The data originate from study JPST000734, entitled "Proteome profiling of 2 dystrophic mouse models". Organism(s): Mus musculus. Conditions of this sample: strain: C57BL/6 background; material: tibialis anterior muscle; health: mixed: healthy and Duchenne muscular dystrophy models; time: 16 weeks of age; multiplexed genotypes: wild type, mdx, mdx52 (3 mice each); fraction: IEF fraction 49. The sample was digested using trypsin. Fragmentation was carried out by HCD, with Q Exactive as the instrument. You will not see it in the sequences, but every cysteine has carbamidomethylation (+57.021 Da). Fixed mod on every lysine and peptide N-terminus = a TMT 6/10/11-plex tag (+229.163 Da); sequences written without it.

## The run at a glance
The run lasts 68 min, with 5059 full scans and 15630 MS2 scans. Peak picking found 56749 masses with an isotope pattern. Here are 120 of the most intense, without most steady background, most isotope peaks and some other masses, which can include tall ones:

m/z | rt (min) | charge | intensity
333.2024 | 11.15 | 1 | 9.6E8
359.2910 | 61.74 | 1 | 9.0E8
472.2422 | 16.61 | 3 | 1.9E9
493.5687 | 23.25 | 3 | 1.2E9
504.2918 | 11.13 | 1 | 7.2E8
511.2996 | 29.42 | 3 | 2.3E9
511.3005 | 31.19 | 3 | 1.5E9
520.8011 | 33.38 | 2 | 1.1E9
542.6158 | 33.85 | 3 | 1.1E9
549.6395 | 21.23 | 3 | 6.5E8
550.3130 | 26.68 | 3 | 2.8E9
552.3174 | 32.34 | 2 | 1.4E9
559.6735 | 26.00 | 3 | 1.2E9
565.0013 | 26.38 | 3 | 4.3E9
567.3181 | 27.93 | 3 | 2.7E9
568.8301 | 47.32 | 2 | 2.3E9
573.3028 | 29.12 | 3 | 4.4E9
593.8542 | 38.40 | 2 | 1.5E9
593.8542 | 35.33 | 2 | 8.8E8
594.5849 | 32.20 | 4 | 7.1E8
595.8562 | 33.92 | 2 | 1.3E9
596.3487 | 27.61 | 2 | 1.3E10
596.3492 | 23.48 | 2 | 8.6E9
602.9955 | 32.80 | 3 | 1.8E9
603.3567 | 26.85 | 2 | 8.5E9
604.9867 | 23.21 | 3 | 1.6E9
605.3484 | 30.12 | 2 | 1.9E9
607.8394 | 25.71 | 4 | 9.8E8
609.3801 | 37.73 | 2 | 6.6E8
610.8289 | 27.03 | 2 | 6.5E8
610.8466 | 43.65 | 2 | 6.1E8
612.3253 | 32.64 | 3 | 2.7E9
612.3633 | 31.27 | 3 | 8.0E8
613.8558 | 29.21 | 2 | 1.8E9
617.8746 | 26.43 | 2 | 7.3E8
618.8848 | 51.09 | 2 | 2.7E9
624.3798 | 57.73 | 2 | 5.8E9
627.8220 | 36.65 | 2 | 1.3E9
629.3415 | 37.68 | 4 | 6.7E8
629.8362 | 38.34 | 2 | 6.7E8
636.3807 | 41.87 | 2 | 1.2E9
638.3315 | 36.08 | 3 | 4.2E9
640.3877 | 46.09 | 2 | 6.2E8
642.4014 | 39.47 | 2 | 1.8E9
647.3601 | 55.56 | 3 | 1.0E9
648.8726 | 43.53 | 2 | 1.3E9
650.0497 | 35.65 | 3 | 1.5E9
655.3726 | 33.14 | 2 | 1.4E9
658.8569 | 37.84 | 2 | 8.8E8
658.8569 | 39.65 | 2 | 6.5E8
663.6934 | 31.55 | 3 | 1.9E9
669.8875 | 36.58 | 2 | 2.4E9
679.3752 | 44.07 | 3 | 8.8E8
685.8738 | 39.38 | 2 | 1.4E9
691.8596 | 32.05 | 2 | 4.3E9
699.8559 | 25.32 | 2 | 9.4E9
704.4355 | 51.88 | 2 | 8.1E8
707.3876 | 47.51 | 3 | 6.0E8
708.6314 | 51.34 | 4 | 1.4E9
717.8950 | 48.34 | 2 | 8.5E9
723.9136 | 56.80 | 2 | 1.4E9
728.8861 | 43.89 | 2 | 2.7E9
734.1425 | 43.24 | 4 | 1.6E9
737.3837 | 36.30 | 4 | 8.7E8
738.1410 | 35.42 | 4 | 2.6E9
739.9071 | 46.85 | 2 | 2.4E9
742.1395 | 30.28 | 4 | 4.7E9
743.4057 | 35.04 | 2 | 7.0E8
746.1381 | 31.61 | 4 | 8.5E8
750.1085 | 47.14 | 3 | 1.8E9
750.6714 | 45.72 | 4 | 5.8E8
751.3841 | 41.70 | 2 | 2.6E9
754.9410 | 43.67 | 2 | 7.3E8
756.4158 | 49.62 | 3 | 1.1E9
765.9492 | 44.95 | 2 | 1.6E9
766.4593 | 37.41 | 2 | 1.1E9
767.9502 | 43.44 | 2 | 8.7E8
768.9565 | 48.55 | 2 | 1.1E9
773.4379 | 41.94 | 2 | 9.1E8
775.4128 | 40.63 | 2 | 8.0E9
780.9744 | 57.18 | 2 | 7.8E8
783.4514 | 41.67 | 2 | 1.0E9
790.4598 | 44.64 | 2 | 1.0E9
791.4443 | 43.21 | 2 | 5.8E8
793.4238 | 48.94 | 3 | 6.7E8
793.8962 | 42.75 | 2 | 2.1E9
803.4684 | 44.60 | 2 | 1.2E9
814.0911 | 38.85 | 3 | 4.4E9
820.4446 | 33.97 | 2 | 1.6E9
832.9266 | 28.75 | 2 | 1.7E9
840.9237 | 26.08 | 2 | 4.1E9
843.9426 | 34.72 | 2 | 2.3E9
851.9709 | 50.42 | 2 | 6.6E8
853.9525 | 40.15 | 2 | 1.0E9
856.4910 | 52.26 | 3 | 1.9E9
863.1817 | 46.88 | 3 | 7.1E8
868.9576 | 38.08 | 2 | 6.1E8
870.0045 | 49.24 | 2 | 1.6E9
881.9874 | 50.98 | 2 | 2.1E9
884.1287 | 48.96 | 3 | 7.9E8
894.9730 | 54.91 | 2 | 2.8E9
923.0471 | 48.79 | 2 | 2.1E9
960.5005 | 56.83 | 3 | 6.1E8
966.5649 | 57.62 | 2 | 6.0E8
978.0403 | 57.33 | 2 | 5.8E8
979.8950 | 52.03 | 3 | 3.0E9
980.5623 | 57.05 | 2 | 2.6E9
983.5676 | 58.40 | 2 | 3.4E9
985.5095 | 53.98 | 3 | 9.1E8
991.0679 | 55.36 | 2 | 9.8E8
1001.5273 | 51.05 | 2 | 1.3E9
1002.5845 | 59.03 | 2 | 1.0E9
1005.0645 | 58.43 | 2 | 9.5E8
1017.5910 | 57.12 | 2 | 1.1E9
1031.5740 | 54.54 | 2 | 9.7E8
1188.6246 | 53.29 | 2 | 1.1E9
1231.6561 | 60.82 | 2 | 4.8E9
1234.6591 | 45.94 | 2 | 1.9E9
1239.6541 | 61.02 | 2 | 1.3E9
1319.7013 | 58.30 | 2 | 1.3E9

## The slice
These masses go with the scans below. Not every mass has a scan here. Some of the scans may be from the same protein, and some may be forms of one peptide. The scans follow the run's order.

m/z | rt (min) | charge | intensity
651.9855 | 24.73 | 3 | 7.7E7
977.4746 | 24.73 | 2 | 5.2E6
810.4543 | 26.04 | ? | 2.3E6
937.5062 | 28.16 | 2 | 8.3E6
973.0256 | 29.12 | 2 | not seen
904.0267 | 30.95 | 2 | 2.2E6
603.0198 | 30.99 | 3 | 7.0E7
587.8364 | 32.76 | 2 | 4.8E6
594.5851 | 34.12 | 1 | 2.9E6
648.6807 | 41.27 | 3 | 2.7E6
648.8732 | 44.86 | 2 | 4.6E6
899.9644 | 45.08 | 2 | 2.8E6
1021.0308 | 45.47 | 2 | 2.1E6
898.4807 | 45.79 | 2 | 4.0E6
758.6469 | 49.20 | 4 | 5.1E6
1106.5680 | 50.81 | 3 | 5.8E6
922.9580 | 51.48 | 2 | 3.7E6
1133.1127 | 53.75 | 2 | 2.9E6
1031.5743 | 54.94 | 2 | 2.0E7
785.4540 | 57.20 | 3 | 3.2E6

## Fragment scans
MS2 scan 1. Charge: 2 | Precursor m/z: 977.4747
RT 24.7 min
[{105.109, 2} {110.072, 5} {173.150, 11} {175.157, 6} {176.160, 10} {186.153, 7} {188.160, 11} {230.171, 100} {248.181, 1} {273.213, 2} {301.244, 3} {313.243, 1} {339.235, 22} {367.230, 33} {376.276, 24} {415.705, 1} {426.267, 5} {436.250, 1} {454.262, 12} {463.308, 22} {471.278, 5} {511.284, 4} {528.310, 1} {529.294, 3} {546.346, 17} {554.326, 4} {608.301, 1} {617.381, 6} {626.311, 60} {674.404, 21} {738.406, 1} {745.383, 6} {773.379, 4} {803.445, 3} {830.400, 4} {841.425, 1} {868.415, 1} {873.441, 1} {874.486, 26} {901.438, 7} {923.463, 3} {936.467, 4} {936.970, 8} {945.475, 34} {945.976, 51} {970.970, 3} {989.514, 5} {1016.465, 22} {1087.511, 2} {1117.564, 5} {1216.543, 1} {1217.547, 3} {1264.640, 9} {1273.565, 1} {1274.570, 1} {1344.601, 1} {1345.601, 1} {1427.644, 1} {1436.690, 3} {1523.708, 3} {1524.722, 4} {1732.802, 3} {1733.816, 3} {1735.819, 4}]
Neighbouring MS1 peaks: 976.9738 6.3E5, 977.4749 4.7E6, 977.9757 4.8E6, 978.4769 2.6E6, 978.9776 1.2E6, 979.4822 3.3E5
Sequence: HSGDFGADAQ(deam)GAM(ox)SK
Certainty: 99%
What each peak is: Imm-H = 110.072; intact tag = 230.171; a1 = 339.235; b1 = 367.230; y1 = 376.276; a2 = 426.267; b2-H2O = 436.250; b2 = 454.262; y2 = 463.308; b3 = 511.284; y3-CH4SO = 546.346; b4-H2O = 608.301; y4-CH4SO = 617.381; b4 = 626.311; y5-CH4SO = 674.404; y5 = 738.406; a5 = 745.383; b5 = 773.379; y6-CH4SO = 803.445; b6 = 830.400; a7 = 873.441; y7-CH4SO = 874.486; b7 = 901.438; p-CH4SO^2 = 945.475; p-CH4SO^2 13C = 945.976; y8-CH4SO = 989.514; b8 = 1016.465; b9 = 1087.511; y10-CH4SO = 1117.564; b10 = 1216.543; y11-CH4SO = 1264.640; b11 = 1273.565; b11 13C = 1274.570; b12 = 1344.601; b12 13C = 1345.601; b13-CH4SO = 1427.644; y13-CH4SO = 1436.690

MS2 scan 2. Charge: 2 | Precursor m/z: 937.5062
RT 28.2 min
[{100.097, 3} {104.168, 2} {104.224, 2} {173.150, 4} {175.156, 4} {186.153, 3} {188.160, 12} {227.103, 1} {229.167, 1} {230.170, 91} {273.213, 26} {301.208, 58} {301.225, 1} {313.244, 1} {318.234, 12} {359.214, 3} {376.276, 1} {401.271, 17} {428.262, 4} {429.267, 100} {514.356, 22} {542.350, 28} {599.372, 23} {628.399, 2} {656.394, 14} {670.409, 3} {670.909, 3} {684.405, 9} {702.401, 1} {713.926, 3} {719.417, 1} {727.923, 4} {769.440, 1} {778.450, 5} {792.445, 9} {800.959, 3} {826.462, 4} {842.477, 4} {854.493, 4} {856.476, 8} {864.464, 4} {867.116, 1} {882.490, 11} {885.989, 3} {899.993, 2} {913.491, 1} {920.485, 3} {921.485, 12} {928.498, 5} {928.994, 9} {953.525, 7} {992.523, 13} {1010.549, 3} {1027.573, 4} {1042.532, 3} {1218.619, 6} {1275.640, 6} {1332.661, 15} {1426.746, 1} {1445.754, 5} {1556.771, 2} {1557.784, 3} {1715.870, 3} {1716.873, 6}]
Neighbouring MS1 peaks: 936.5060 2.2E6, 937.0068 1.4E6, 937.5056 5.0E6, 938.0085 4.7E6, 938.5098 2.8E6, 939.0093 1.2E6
Sequence: AQIGGPEAGKSEQSG
Certainty: 99%
What each peak is: internal PE = 227.103; intact tag = 230.170; a1 = 273.213; b1 = 301.208; a2 = 401.271; b2 = 429.267; a3 = 514.356; b3 = 542.350; b4 = 599.372; a5 = 628.399; b5 = 656.394; b10^2 = 684.405; internal KSEQ = 702.401; b11-NH3^2 = 719.417; b11^2 = 727.923; b12^2 = 792.445; a7 = 854.493; b13^2 = 856.476; y6 = 864.464; b7 = 882.490; b14^2 = 899.993; y7 = 921.485; p-H2O^2 = 928.498; p-NH3^2 = 928.994; b8 = 953.525; y8 = 992.523; b9 = 1010.549; y10 = 1218.619; y11 = 1275.640; y12 = 1332.661; y13 = 1445.754; y14-NH3 = 1556.771; y14-NH3 13C = 1557.784

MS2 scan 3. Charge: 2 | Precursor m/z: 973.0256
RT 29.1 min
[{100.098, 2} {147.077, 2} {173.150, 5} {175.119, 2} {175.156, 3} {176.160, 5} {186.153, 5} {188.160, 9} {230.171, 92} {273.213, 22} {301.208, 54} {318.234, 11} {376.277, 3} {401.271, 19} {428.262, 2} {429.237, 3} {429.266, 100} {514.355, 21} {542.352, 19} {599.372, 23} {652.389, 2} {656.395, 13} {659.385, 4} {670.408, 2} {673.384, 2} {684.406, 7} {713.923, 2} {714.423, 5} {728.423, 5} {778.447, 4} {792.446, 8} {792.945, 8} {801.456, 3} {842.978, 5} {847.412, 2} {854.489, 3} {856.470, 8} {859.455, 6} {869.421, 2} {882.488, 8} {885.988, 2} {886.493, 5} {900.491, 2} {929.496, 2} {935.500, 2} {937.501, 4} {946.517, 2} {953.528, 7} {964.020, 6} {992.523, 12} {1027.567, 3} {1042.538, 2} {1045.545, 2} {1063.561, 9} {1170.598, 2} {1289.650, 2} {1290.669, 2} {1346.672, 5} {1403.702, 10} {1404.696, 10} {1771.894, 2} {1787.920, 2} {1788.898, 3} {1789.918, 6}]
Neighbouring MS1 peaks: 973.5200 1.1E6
Against scan 2, this peptide measures about 71.04 Da heavier. The peaks in common include scan 2's b3, b4, b5, b7, b8, b10^2, b12^2 and b13^2. Moved by the same mass: that scan's y6 to 935.500 (y7 here), y7 to 992.523 (y8 here), y8 to 1063.561 (y9 here), y10 to 1289.650 (y11 here), y11 to 1346.672 (y12 here).
Sequence: AQIGGPEAGKSEQSGA
Certainty: 99%
What each peak is: y2 = 147.077; intact tag = 230.171; a1 = 273.213; b1 = 301.208; a2 = 401.271; b2 = 429.266; a3 = 514.355; b3 = 542.352; b4 = 599.372; b5 = 656.395; b10^2 = 684.406; b12^2 = 792.446; b12^2 13C = 792.945; a7 = 854.489; b13^2 = 856.470; b7 = 882.488; y7 = 935.500; b8 = 953.528; p-H2O^2 = 964.020; y8 = 992.523; y9-H2O = 1045.545; y9 = 1063.561; y11 = 1289.650; y12 = 1346.672; y13 = 1403.702; y13 13C = 1404.696

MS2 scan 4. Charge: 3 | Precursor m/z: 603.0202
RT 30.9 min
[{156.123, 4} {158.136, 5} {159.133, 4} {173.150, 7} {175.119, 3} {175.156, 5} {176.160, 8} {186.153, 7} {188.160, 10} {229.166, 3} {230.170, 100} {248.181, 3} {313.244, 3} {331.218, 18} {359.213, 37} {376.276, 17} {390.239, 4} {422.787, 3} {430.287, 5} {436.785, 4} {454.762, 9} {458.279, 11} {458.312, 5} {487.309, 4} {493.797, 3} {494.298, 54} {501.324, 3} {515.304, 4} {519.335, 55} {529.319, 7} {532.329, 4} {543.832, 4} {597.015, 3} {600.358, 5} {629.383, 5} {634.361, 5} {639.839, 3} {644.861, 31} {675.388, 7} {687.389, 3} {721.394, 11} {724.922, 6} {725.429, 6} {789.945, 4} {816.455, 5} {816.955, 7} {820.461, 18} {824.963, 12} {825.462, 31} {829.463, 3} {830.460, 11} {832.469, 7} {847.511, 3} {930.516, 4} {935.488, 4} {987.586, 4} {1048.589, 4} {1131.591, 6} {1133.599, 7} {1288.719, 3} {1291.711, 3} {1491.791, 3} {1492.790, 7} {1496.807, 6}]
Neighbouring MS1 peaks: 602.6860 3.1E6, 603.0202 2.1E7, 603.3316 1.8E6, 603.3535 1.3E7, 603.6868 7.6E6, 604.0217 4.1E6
Sequence: EVGKDVSDE(me)K
Certainty: 90%
What each peak is: intact tag = 230.170; a1 = 331.218; b1 = 359.213; y1 = 376.276; a2 = 430.287; b4^2 = 436.785; b2 = 458.279; a3 = 487.309; b5^2 = 494.298; y2-H2O = 501.324; b3 = 515.304; y2 = 519.335; b6^2 = 543.832; p-H2O^3 = 597.015; internal VGKD = 629.383; y3 = 634.361; b8^2 = 644.861; y8^2 = 675.388; y4 = 721.394; y9^2 = 724.922; y9^2 13C = 725.429; y5 = 820.461; y6 = 935.488; b5 = 987.586; b8 = 1288.719

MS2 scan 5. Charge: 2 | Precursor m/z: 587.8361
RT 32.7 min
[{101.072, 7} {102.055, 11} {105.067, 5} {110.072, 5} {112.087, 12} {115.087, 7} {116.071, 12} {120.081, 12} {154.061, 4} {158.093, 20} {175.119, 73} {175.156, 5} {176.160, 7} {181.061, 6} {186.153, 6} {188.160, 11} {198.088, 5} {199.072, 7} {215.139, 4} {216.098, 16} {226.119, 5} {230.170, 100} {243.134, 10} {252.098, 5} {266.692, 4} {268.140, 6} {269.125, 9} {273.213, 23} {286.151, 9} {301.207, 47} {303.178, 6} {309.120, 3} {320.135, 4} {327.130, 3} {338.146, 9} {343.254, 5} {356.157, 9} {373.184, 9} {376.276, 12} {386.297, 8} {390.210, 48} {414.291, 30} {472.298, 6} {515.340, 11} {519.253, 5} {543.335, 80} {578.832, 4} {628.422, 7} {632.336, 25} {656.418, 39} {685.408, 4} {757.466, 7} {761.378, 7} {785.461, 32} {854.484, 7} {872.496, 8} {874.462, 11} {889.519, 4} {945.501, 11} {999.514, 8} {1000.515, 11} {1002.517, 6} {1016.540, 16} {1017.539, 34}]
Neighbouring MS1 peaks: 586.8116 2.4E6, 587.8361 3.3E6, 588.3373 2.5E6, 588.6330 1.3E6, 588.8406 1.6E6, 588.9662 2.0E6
Sequence: ALELESQR
Certainty: 99%
What each peak is: Imm-Q = 101.072; Imm-E = 102.055; Imm-R-NH3 = 112.087; y1-NH3 = 158.093; y1 = 175.119; internal SQ-H2O = 198.088; internal LE-CO = 215.139; internal SQ = 216.098; intact tag = 230.170; internal LE = 243.134; a1 = 273.213; y2-NH3 = 286.151; b1 = 301.207; y2 = 303.178; y3-NH3 = 373.184; a2 = 386.297; y3 = 390.210; b2 = 414.291; a3 = 515.340; y4 = 519.253; b3 = 543.335; p-H2O^2 = 578.832; a4 = 628.422; y5 = 632.336; b4 = 656.418; a5 = 757.466; y6 = 761.378; b5 = 785.461; b6-H2O = 854.484; b6 = 872.496; y7 = 874.462

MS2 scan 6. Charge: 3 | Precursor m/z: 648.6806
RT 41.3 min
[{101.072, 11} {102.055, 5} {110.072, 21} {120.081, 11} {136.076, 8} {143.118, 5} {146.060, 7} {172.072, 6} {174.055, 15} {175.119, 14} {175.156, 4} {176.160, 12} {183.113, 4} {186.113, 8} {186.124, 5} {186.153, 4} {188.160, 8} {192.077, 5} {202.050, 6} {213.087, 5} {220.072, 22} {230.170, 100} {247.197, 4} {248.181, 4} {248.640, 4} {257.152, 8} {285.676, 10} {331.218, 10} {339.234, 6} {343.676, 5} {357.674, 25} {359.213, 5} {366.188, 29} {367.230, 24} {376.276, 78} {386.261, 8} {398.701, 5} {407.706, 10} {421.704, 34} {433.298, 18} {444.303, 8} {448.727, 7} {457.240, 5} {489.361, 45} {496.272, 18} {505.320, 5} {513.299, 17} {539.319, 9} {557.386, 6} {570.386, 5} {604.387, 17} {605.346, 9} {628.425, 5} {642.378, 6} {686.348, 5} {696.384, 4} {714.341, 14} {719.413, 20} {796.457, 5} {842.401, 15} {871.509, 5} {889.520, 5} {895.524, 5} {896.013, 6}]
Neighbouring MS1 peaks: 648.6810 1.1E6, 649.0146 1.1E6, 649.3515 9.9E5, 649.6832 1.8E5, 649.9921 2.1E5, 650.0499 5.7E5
Sequence: HEW(diox)QVNGLDDIK
Certainty: 90%
What each peak is: Imm-Q = 101.072; Imm-E = 102.055; Imm-H = 110.072; internal NG = 172.072; intact tag = 230.170; b2^2 = 248.640; a1 = 339.234; b3^2 = 357.674; b1 = 367.230; y1 = 376.276; b4^2 = 421.704; y2 = 489.361; b2 = 496.272; y3 = 604.387; a3 = 686.348; b3 = 714.341; y4 = 719.413; b4 = 842.401; y6-H2O = 871.509; y6 = 889.520

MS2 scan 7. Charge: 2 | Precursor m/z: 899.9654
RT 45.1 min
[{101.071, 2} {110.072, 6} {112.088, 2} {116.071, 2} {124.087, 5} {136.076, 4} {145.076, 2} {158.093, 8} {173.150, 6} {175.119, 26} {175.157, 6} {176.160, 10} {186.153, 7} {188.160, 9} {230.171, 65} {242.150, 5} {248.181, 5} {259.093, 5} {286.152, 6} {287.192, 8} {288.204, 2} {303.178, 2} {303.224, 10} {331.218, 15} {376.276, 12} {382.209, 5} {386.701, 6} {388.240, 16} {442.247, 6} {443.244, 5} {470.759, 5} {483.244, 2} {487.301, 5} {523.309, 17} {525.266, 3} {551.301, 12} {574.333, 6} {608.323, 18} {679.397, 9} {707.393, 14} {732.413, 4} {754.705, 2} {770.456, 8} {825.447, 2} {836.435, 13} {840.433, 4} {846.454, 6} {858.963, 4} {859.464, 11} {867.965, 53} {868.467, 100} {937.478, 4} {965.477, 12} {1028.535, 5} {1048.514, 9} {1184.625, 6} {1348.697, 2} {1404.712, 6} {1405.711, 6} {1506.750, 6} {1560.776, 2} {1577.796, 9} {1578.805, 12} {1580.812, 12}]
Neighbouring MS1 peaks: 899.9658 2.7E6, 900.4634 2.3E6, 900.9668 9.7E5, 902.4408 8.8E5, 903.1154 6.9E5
Sequence: TGYGVEEM(ox)ISALQR
Certainty: 99%
What each peak is: Imm-Q = 101.071; Imm-R-NH3 = 112.088; Imm-Y = 136.076; y1-NH3 = 158.093; y1 = 175.119; intact tag = 230.171; y2-NH3 = 286.152; y2 = 303.178; a1 = 303.224; b1 = 331.218; b2 = 388.240; y4 = 487.301; a3 = 523.309; b3 = 551.301; y5 = 574.333; b4 = 608.323; a5 = 679.397; b5 = 707.393; y7-CH4SO = 770.456; b6 = 836.435; p-CH4SO^2 = 867.965; p-CH4SO^2 13C = 868.467; a7 = 937.478; b7 = 965.477; y9-CH4SO = 1028.535; b8-CH4SO = 1048.514; y11-CH4SO = 1184.625; y13-CH4SO = 1404.712; y13-CH4SO 13C = 1405.711

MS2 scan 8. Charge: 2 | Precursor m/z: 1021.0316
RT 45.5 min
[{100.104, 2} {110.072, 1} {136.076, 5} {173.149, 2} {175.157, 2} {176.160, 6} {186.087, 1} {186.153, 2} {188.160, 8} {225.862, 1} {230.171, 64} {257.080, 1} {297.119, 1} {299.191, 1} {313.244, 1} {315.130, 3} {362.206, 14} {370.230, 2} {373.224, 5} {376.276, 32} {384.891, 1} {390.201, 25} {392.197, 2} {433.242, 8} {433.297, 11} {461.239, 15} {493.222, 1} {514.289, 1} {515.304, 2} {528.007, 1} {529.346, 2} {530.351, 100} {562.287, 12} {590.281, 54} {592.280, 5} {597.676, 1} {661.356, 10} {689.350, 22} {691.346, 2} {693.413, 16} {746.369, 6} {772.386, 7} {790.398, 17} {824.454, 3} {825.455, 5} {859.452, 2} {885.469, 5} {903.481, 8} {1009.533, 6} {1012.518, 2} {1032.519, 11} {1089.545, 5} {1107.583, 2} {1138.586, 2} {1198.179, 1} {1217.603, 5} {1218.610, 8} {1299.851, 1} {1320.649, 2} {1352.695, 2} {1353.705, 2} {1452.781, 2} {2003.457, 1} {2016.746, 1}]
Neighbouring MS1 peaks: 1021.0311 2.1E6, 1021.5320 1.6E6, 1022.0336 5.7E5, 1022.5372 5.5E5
Sequence: CAEVTLEGQMYPGK
Certainty: 99%
What each peak is: Imm-Y = 136.076; internal GQ = 186.087; intact tag = 230.171; internal EGQ-H2O = 297.119; internal EGQ = 315.130; a1 = 362.206; y1 = 376.276; b1 = 390.201; a2 = 433.242; y2 = 433.297; b2 = 461.239; y3 = 530.351; a3 = 562.287; b3 = 590.281; a4 = 661.356; b4 = 689.350; y4 = 693.413; b5-H2O = 772.386; b5 = 790.398; y5 = 824.454; b6-H2O = 885.469; b6 = 903.481; y7 = 1009.533; p-NH3^2 = 1012.518; b7 = 1032.519; b8 = 1089.545; y8 = 1138.586; b9 = 1217.603

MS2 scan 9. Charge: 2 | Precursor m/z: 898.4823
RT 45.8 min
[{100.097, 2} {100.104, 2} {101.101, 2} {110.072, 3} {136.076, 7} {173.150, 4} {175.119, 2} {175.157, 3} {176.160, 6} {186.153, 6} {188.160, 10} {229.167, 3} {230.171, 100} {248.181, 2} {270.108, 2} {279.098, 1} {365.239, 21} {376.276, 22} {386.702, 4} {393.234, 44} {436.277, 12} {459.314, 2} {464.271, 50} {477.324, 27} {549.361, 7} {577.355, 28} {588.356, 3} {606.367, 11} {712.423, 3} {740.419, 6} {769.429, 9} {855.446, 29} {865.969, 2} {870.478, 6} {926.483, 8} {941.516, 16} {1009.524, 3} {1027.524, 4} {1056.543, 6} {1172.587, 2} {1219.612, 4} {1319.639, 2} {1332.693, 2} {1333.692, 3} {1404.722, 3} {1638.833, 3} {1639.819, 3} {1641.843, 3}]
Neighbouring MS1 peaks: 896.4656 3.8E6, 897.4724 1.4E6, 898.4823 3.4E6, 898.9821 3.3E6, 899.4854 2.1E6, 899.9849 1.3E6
Sequence: YALYDATYETK
Certainty: 99%
What each peak is: Imm-Y = 136.076; intact tag = 230.171; internal YD = 279.098; a1 = 365.239; y1 = 376.276; b1 = 393.234; a2 = 436.277; y2-H2O = 459.314; b2 = 464.271; y2 = 477.324; a3 = 549.361; b3 = 577.355; y3-H2O = 588.356; y3 = 606.367; a4 = 712.423; b4 = 740.419; y4 = 769.429; b5 = 855.446; y5 = 870.478; b6 = 926.483; y6 = 941.516; b7-H2O = 1009.524; b7 = 1027.524; y7 = 1056.543; b8-H2O = 1172.587; y8 = 1219.612; b9 = 1319.639; y9 = 1332.693; y9 13C = 1333.692

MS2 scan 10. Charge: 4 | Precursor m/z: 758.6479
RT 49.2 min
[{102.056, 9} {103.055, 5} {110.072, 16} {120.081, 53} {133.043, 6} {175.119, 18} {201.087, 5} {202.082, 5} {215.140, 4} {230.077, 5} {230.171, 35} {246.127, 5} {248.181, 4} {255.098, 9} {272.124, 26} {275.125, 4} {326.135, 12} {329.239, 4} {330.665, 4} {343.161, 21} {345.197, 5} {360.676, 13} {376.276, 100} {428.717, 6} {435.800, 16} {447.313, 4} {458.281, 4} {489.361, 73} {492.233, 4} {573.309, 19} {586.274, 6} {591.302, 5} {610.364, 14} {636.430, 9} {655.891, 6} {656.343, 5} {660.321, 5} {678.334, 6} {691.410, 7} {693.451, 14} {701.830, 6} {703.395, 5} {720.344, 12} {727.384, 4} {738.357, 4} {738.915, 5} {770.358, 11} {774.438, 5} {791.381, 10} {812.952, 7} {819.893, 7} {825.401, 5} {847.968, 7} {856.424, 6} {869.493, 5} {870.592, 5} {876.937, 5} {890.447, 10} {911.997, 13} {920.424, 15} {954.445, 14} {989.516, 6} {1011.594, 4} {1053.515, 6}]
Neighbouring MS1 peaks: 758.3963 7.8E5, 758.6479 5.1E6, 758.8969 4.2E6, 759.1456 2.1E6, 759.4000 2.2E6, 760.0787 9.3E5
Sequence: VEDM(ox)AELTCLNEASVLHNLKDR
Certainty: 99%
What each peak is: Imm-E = 102.056; Imm-H = 110.072; Imm-C(cam) = 133.043; y1 = 175.119; intact tag = 230.171; b1 = 329.239; b2 = 458.281; b3 = 573.309; y9^2 = 655.891; b4-CH4SO = 656.343; y10^2 = 691.410; b4 = 720.344; b5-CH4SO = 727.384; b5 = 791.381; y12^2 = 812.952; b6-CH4SO = 856.424; y13^2 = 869.493; b6 = 920.424; y6 = 1011.594
Likely interfering peptide: DM(ox)VSFEVPDHHVLVTASNDGFIK (4+, m/z 758.65): y1 = 376.276; y2 = 489.361; b2 = 492.233; b3 = 591.302; y3 = 636.430; b4 = 678.334; y4 = 693.451; b5 = 825.401; b6 = 954.445; b7 = 1053.515

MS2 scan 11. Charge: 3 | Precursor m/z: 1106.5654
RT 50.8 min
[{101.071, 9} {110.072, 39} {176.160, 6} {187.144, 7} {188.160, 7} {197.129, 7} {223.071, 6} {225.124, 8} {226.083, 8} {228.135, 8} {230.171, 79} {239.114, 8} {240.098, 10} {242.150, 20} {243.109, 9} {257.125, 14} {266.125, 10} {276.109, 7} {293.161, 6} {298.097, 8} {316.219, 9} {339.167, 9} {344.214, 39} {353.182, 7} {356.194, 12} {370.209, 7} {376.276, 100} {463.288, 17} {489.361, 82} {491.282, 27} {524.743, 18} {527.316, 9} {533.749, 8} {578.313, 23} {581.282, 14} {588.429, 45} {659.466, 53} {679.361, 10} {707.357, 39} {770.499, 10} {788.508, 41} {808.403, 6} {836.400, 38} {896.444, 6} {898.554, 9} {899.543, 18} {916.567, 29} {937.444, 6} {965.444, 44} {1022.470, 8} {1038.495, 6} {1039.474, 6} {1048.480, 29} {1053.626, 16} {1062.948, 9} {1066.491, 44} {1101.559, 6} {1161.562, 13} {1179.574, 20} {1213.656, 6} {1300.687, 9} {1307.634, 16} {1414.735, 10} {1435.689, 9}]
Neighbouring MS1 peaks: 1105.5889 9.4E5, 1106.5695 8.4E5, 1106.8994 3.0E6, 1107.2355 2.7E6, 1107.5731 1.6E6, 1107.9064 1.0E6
Sequence: NFSEEETLQQLNQLNSCHQEAVLK
Certainty: 99%
What each peak is: Imm-Q = 101.071; Imm-H = 110.072; internal LN = 228.135; intact tag = 230.171; internal LQ = 242.150; internal NQ = 243.109; internal QQ = 257.125; internal HQ = 266.125; internal CH = 298.097; a1 = 316.219; b1 = 344.214; internal QLN = 356.194; internal LQQ = 370.209; y1 = 376.276; a2 = 463.288; y2 = 489.361; b2 = 491.282; y7^2 = 527.316; b3 = 578.313; y3 = 588.429; y4 = 659.466; a4 = 679.361; b4 = 707.357; y5-H2O = 770.499; y5 = 788.508; a5 = 808.403; b5 = 836.400; y6-H2O = 898.554; y6-NH3 = 899.543; y6 = 916.567; a6 = 937.444; b6 = 965.444; a7 = 1038.495; b7-H2O = 1048.480; y7 = 1053.626; b7 = 1066.491; b8-H2O = 1161.562; b8 = 1179.574; y8 = 1213.656; y9 = 1300.687; b9 = 1307.634; y10 = 1414.735; b10 = 1435.689

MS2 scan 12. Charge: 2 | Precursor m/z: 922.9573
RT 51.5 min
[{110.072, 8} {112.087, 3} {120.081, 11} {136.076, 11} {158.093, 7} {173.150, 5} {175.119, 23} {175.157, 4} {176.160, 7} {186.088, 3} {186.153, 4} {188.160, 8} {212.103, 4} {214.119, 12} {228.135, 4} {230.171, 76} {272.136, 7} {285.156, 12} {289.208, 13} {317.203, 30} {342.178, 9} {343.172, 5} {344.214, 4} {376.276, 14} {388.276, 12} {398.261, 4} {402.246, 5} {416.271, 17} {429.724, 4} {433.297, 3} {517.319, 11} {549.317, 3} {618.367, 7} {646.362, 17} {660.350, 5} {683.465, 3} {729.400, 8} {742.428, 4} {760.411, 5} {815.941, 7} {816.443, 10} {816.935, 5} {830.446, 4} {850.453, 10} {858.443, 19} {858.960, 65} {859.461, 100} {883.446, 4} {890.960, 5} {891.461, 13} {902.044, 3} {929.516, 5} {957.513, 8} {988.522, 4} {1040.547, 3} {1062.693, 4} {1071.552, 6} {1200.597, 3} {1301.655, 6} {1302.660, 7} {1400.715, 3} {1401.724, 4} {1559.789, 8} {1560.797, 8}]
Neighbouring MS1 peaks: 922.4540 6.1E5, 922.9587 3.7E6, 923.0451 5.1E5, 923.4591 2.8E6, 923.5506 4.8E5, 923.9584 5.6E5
Sequence: SVTEM(ox)EVM(ox)QFLNR
Certainty: 99%
What each peak is: Imm-R-NH3 = 112.087; Imm-F = 120.081; y1-NH3 = 158.093; y1 = 175.119; intact tag = 230.171; y2-NH3 = 272.136; a1 = 289.208; b1 = 317.203; a2 = 388.276; b2-H2O = 398.261; y3 = 402.246; b2 = 416.271; b3 = 517.319; y4 = 549.317; a4 = 618.367; b4 = 646.362; y5-NH3 = 660.350; b5-CH4SO = 729.400; y6-CH4SO = 760.411; b6-CH4SO = 858.443; p-CH4SO^2 = 890.960; b7-CH4SO = 957.513; y8-CH4SO = 988.522

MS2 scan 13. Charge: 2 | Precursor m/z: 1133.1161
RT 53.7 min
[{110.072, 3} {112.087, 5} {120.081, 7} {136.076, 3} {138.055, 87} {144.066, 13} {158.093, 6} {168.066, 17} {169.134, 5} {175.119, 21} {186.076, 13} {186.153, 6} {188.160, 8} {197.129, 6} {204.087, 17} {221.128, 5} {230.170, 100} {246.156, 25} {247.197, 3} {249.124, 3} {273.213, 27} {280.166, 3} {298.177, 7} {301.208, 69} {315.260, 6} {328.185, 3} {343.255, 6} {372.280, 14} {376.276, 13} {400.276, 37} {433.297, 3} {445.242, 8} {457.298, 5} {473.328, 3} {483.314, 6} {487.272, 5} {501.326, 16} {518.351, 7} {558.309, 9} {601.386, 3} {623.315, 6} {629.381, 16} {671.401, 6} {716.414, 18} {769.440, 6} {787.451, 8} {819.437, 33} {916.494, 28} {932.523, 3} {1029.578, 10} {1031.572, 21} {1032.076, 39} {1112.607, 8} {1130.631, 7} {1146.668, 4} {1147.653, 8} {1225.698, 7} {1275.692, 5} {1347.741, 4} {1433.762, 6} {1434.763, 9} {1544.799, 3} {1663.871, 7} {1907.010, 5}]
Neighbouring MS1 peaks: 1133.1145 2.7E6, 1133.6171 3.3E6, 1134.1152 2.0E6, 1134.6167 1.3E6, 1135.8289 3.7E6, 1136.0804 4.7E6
Sequence: AVTQSAEITIPVTFEAR, carrying O-linked sugar of composition HexNAc1 (+203.079 Da) at an undetermined site
Certainty: 90%
What each peak is: Imm-R-NH3 = 112.087; Imm-F = 120.081; HexNAc fragment oxonium = 138.055; HexNAc fragment oxonium = 144.066; y1-NH3 = 158.093; HexNAc-2H2O oxonium = 168.066; internal PV-CO = 169.134; y1 = 175.119; HexNAc-H2O oxonium = 186.076; internal PV = 197.129; HexNAc oxonium = 204.087; internal TF-CO = 221.128; intact tag = 230.170; y2 = 246.156; internal TF = 249.124; a1 = 273.213; internal PVT-H2O = 280.166; internal PVT = 298.177; b1 = 301.208; a2 = 372.280; b2 = 400.276; internal PVTF = 445.242; a3 = 473.328; b3-H2O = 483.314; b3 = 501.326; a4 = 601.386; y5 = 623.315; b4 = 629.381; b5 = 716.414; b6-H2O = 769.440; b6 = 787.451; y7 = 819.437; b7 = 916.494; y8 = 932.523; b8 = 1029.578; Y0^2 = 1031.572; Y0^2 13C = 1032.076; b9-H2O = 1112.607; b9 = 1130.631; b10-H2O = 1225.698; y11 = 1275.692; y13 = 1433.762; y13 13C = 1434.763; y14-NH3 = 1544.799

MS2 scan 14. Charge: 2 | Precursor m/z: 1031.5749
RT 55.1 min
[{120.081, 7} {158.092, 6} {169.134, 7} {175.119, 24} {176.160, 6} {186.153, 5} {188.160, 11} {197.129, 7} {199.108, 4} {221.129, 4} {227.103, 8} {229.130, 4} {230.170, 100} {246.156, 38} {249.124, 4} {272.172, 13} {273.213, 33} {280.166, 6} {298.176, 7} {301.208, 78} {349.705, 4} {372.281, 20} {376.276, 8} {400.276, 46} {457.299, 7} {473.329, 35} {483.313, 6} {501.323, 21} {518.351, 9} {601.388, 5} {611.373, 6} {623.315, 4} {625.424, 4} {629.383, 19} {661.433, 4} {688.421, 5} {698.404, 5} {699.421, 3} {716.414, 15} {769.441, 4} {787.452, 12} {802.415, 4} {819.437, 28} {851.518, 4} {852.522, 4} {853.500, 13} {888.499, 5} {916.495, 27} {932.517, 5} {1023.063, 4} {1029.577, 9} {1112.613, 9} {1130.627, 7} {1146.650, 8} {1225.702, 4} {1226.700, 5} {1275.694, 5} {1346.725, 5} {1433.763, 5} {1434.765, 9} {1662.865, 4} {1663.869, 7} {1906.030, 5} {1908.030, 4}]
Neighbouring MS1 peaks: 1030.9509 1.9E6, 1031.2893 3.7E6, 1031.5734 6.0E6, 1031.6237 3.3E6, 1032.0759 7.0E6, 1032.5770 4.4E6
Sequence: AVTQSAEITIPVTFEAR
Certainty: 99%
What each peak is: Imm-F = 120.081; y1-NH3 = 158.092; internal PV-CO = 169.134; y1 = 175.119; internal PV = 197.129; internal TF-CO = 221.129; y2-NH3 = 229.130; intact tag = 230.170; y2 = 246.156; internal TF = 249.124; a1 = 273.213; internal PVT-H2O = 280.166; internal PVT = 298.176; b1 = 301.208; a2 = 372.281; b2 = 400.276; a3 = 473.329; b3-H2O = 483.313; b3 = 501.323; a4 = 601.388; b4-H2O = 611.373; y5 = 623.315; b4 = 629.383; a5 = 688.421; b5-H2O = 698.404; b5 = 716.414; b6-H2O = 769.441; b6 = 787.452; y7-NH3 = 802.415; y7 = 819.437; a7 = 888.499; b7 = 916.495; y8 = 932.517; p-NH3^2 = 1023.063; b8 = 1029.577; b9-H2O = 1112.613; b9 = 1130.627; y10 = 1146.650; b10-H2O = 1225.702; b10-H2O 13C = 1226.700; y11 = 1275.694; y12 = 1346.725; y13 = 1433.763; y13 13C = 1434.765; y15 = 1662.865; y15 13C = 1663.869

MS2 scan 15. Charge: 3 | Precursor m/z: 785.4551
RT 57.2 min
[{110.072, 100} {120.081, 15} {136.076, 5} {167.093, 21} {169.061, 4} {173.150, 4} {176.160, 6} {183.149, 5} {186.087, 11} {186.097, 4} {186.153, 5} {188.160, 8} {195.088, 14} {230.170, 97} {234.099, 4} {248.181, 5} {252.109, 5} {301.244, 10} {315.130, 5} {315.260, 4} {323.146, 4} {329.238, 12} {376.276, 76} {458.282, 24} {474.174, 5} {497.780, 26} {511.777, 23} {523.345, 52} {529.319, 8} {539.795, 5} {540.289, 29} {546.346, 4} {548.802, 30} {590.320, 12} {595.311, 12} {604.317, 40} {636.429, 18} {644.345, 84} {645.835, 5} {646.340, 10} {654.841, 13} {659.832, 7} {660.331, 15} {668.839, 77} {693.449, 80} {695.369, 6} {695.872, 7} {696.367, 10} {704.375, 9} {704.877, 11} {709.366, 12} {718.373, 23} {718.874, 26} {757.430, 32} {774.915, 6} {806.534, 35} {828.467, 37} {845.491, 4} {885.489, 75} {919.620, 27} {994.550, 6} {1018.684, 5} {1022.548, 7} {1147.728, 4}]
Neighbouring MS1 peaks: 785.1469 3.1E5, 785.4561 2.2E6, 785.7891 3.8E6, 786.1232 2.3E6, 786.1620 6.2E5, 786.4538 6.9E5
Sequence: VEADLAGHGQEVLIGLFK
Certainty: 99%
What each peak is: Imm-H = 110.072; Imm-F = 120.081; internal GH-CO = 167.093; internal GQ = 186.087; internal GH = 195.088; intact tag = 230.170; internal GHG = 252.109; a1 = 301.244; internal GQE = 315.130; internal HGQ = 323.146; b1 = 329.238; y1 = 376.276; b2 = 458.282; b8^2 = 511.777; y2 = 523.345; b3 = 529.319; b9^2 = 540.289; b10-H2O^2 = 595.311; b10^2 = 604.317; y3 = 636.429; b4 = 644.345; b11-H2O^2 = 659.832; b11-NH3^2 = 660.331; b11^2 = 668.839; y4 = 693.449; b12-H2O^2 = 709.366; b12^2 = 718.373; b12^2 13C = 718.874; b5 = 757.430; b13^2 = 774.915; y5 = 806.534; b6 = 828.467; b7 = 885.489; y6 = 919.620; a8 = 994.550; y7 = 1018.684; b8 = 1022.548; y8 = 1147.728

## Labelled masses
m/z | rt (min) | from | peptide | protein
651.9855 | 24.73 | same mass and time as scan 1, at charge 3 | HSGDFGADAQ(deam)GAM(ox)SK | Mb
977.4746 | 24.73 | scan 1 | HSGDFGADAQ(deam)GAM(ox)SK | Mb
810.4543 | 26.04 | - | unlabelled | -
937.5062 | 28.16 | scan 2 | AQIGGPEAGKSEQSG | Hspb1
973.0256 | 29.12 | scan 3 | AQIGGPEAGKSEQSGA | Hspb1
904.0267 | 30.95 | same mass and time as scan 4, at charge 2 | EVGKDVSDE(me)K | Cs
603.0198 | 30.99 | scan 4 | EVGKDVSDE(me)K | Cs
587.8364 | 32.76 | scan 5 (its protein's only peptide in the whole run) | ALELESQR | Tnfaip2 (rests on one peptide)
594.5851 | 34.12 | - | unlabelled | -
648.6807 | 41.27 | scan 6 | HEW(diox)QVNGLDDIK | Cfl2
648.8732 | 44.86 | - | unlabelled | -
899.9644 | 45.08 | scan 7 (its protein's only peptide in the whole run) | TGYGVEEM(ox)ISALQR | Noa1 (rests on one peptide)
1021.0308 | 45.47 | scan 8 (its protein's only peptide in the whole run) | CAEVTLEGQMYPGK | Mesd (rests on one peptide)
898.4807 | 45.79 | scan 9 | YALYDATYETK | Cfl2 (or a close relative)
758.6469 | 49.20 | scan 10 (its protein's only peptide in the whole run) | VEDM(ox)AELTCLNEASVLHNLKDR | Myh10 (rests on one peptide)
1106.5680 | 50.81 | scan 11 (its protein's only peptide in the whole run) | NFSEEETLQQLNQLNSCHQEAVLK | Commd8 (rests on one peptide)
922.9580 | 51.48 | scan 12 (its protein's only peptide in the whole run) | SVTEM(ox)EVM(ox)QFLNR | Tep1 (rests on one peptide)
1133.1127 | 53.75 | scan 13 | AVTQSAEITIPVTFEAR with O-linked sugar of composition HexNAc1 (+203.079 Da); the site is not settled | Hspb1
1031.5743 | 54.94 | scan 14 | AVTQSAEITIPVTFEAR | Hspb1
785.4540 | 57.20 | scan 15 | VEADLAGHGQEVLIGLFK | Mb

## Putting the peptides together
- Scans 1 and 15: 2 peptides of Myoglobin (Mb, P04247). These scans cover residues 18-35 and 120-134 of its 154 residues.
- Scans 2, 3, 13 and 14: 3 peptides of Heat shock protein beta-1 (Hspb1, P14602). These scans cover residues 176-208 of its 209 residues.
- Scans 6 and 9: 2 peptides of Cofilin-2 (Cfl2, P45591). These scans cover residues 82-92 and 133-144 of its 166 residues. 1 of the peptides could also come from a close relative.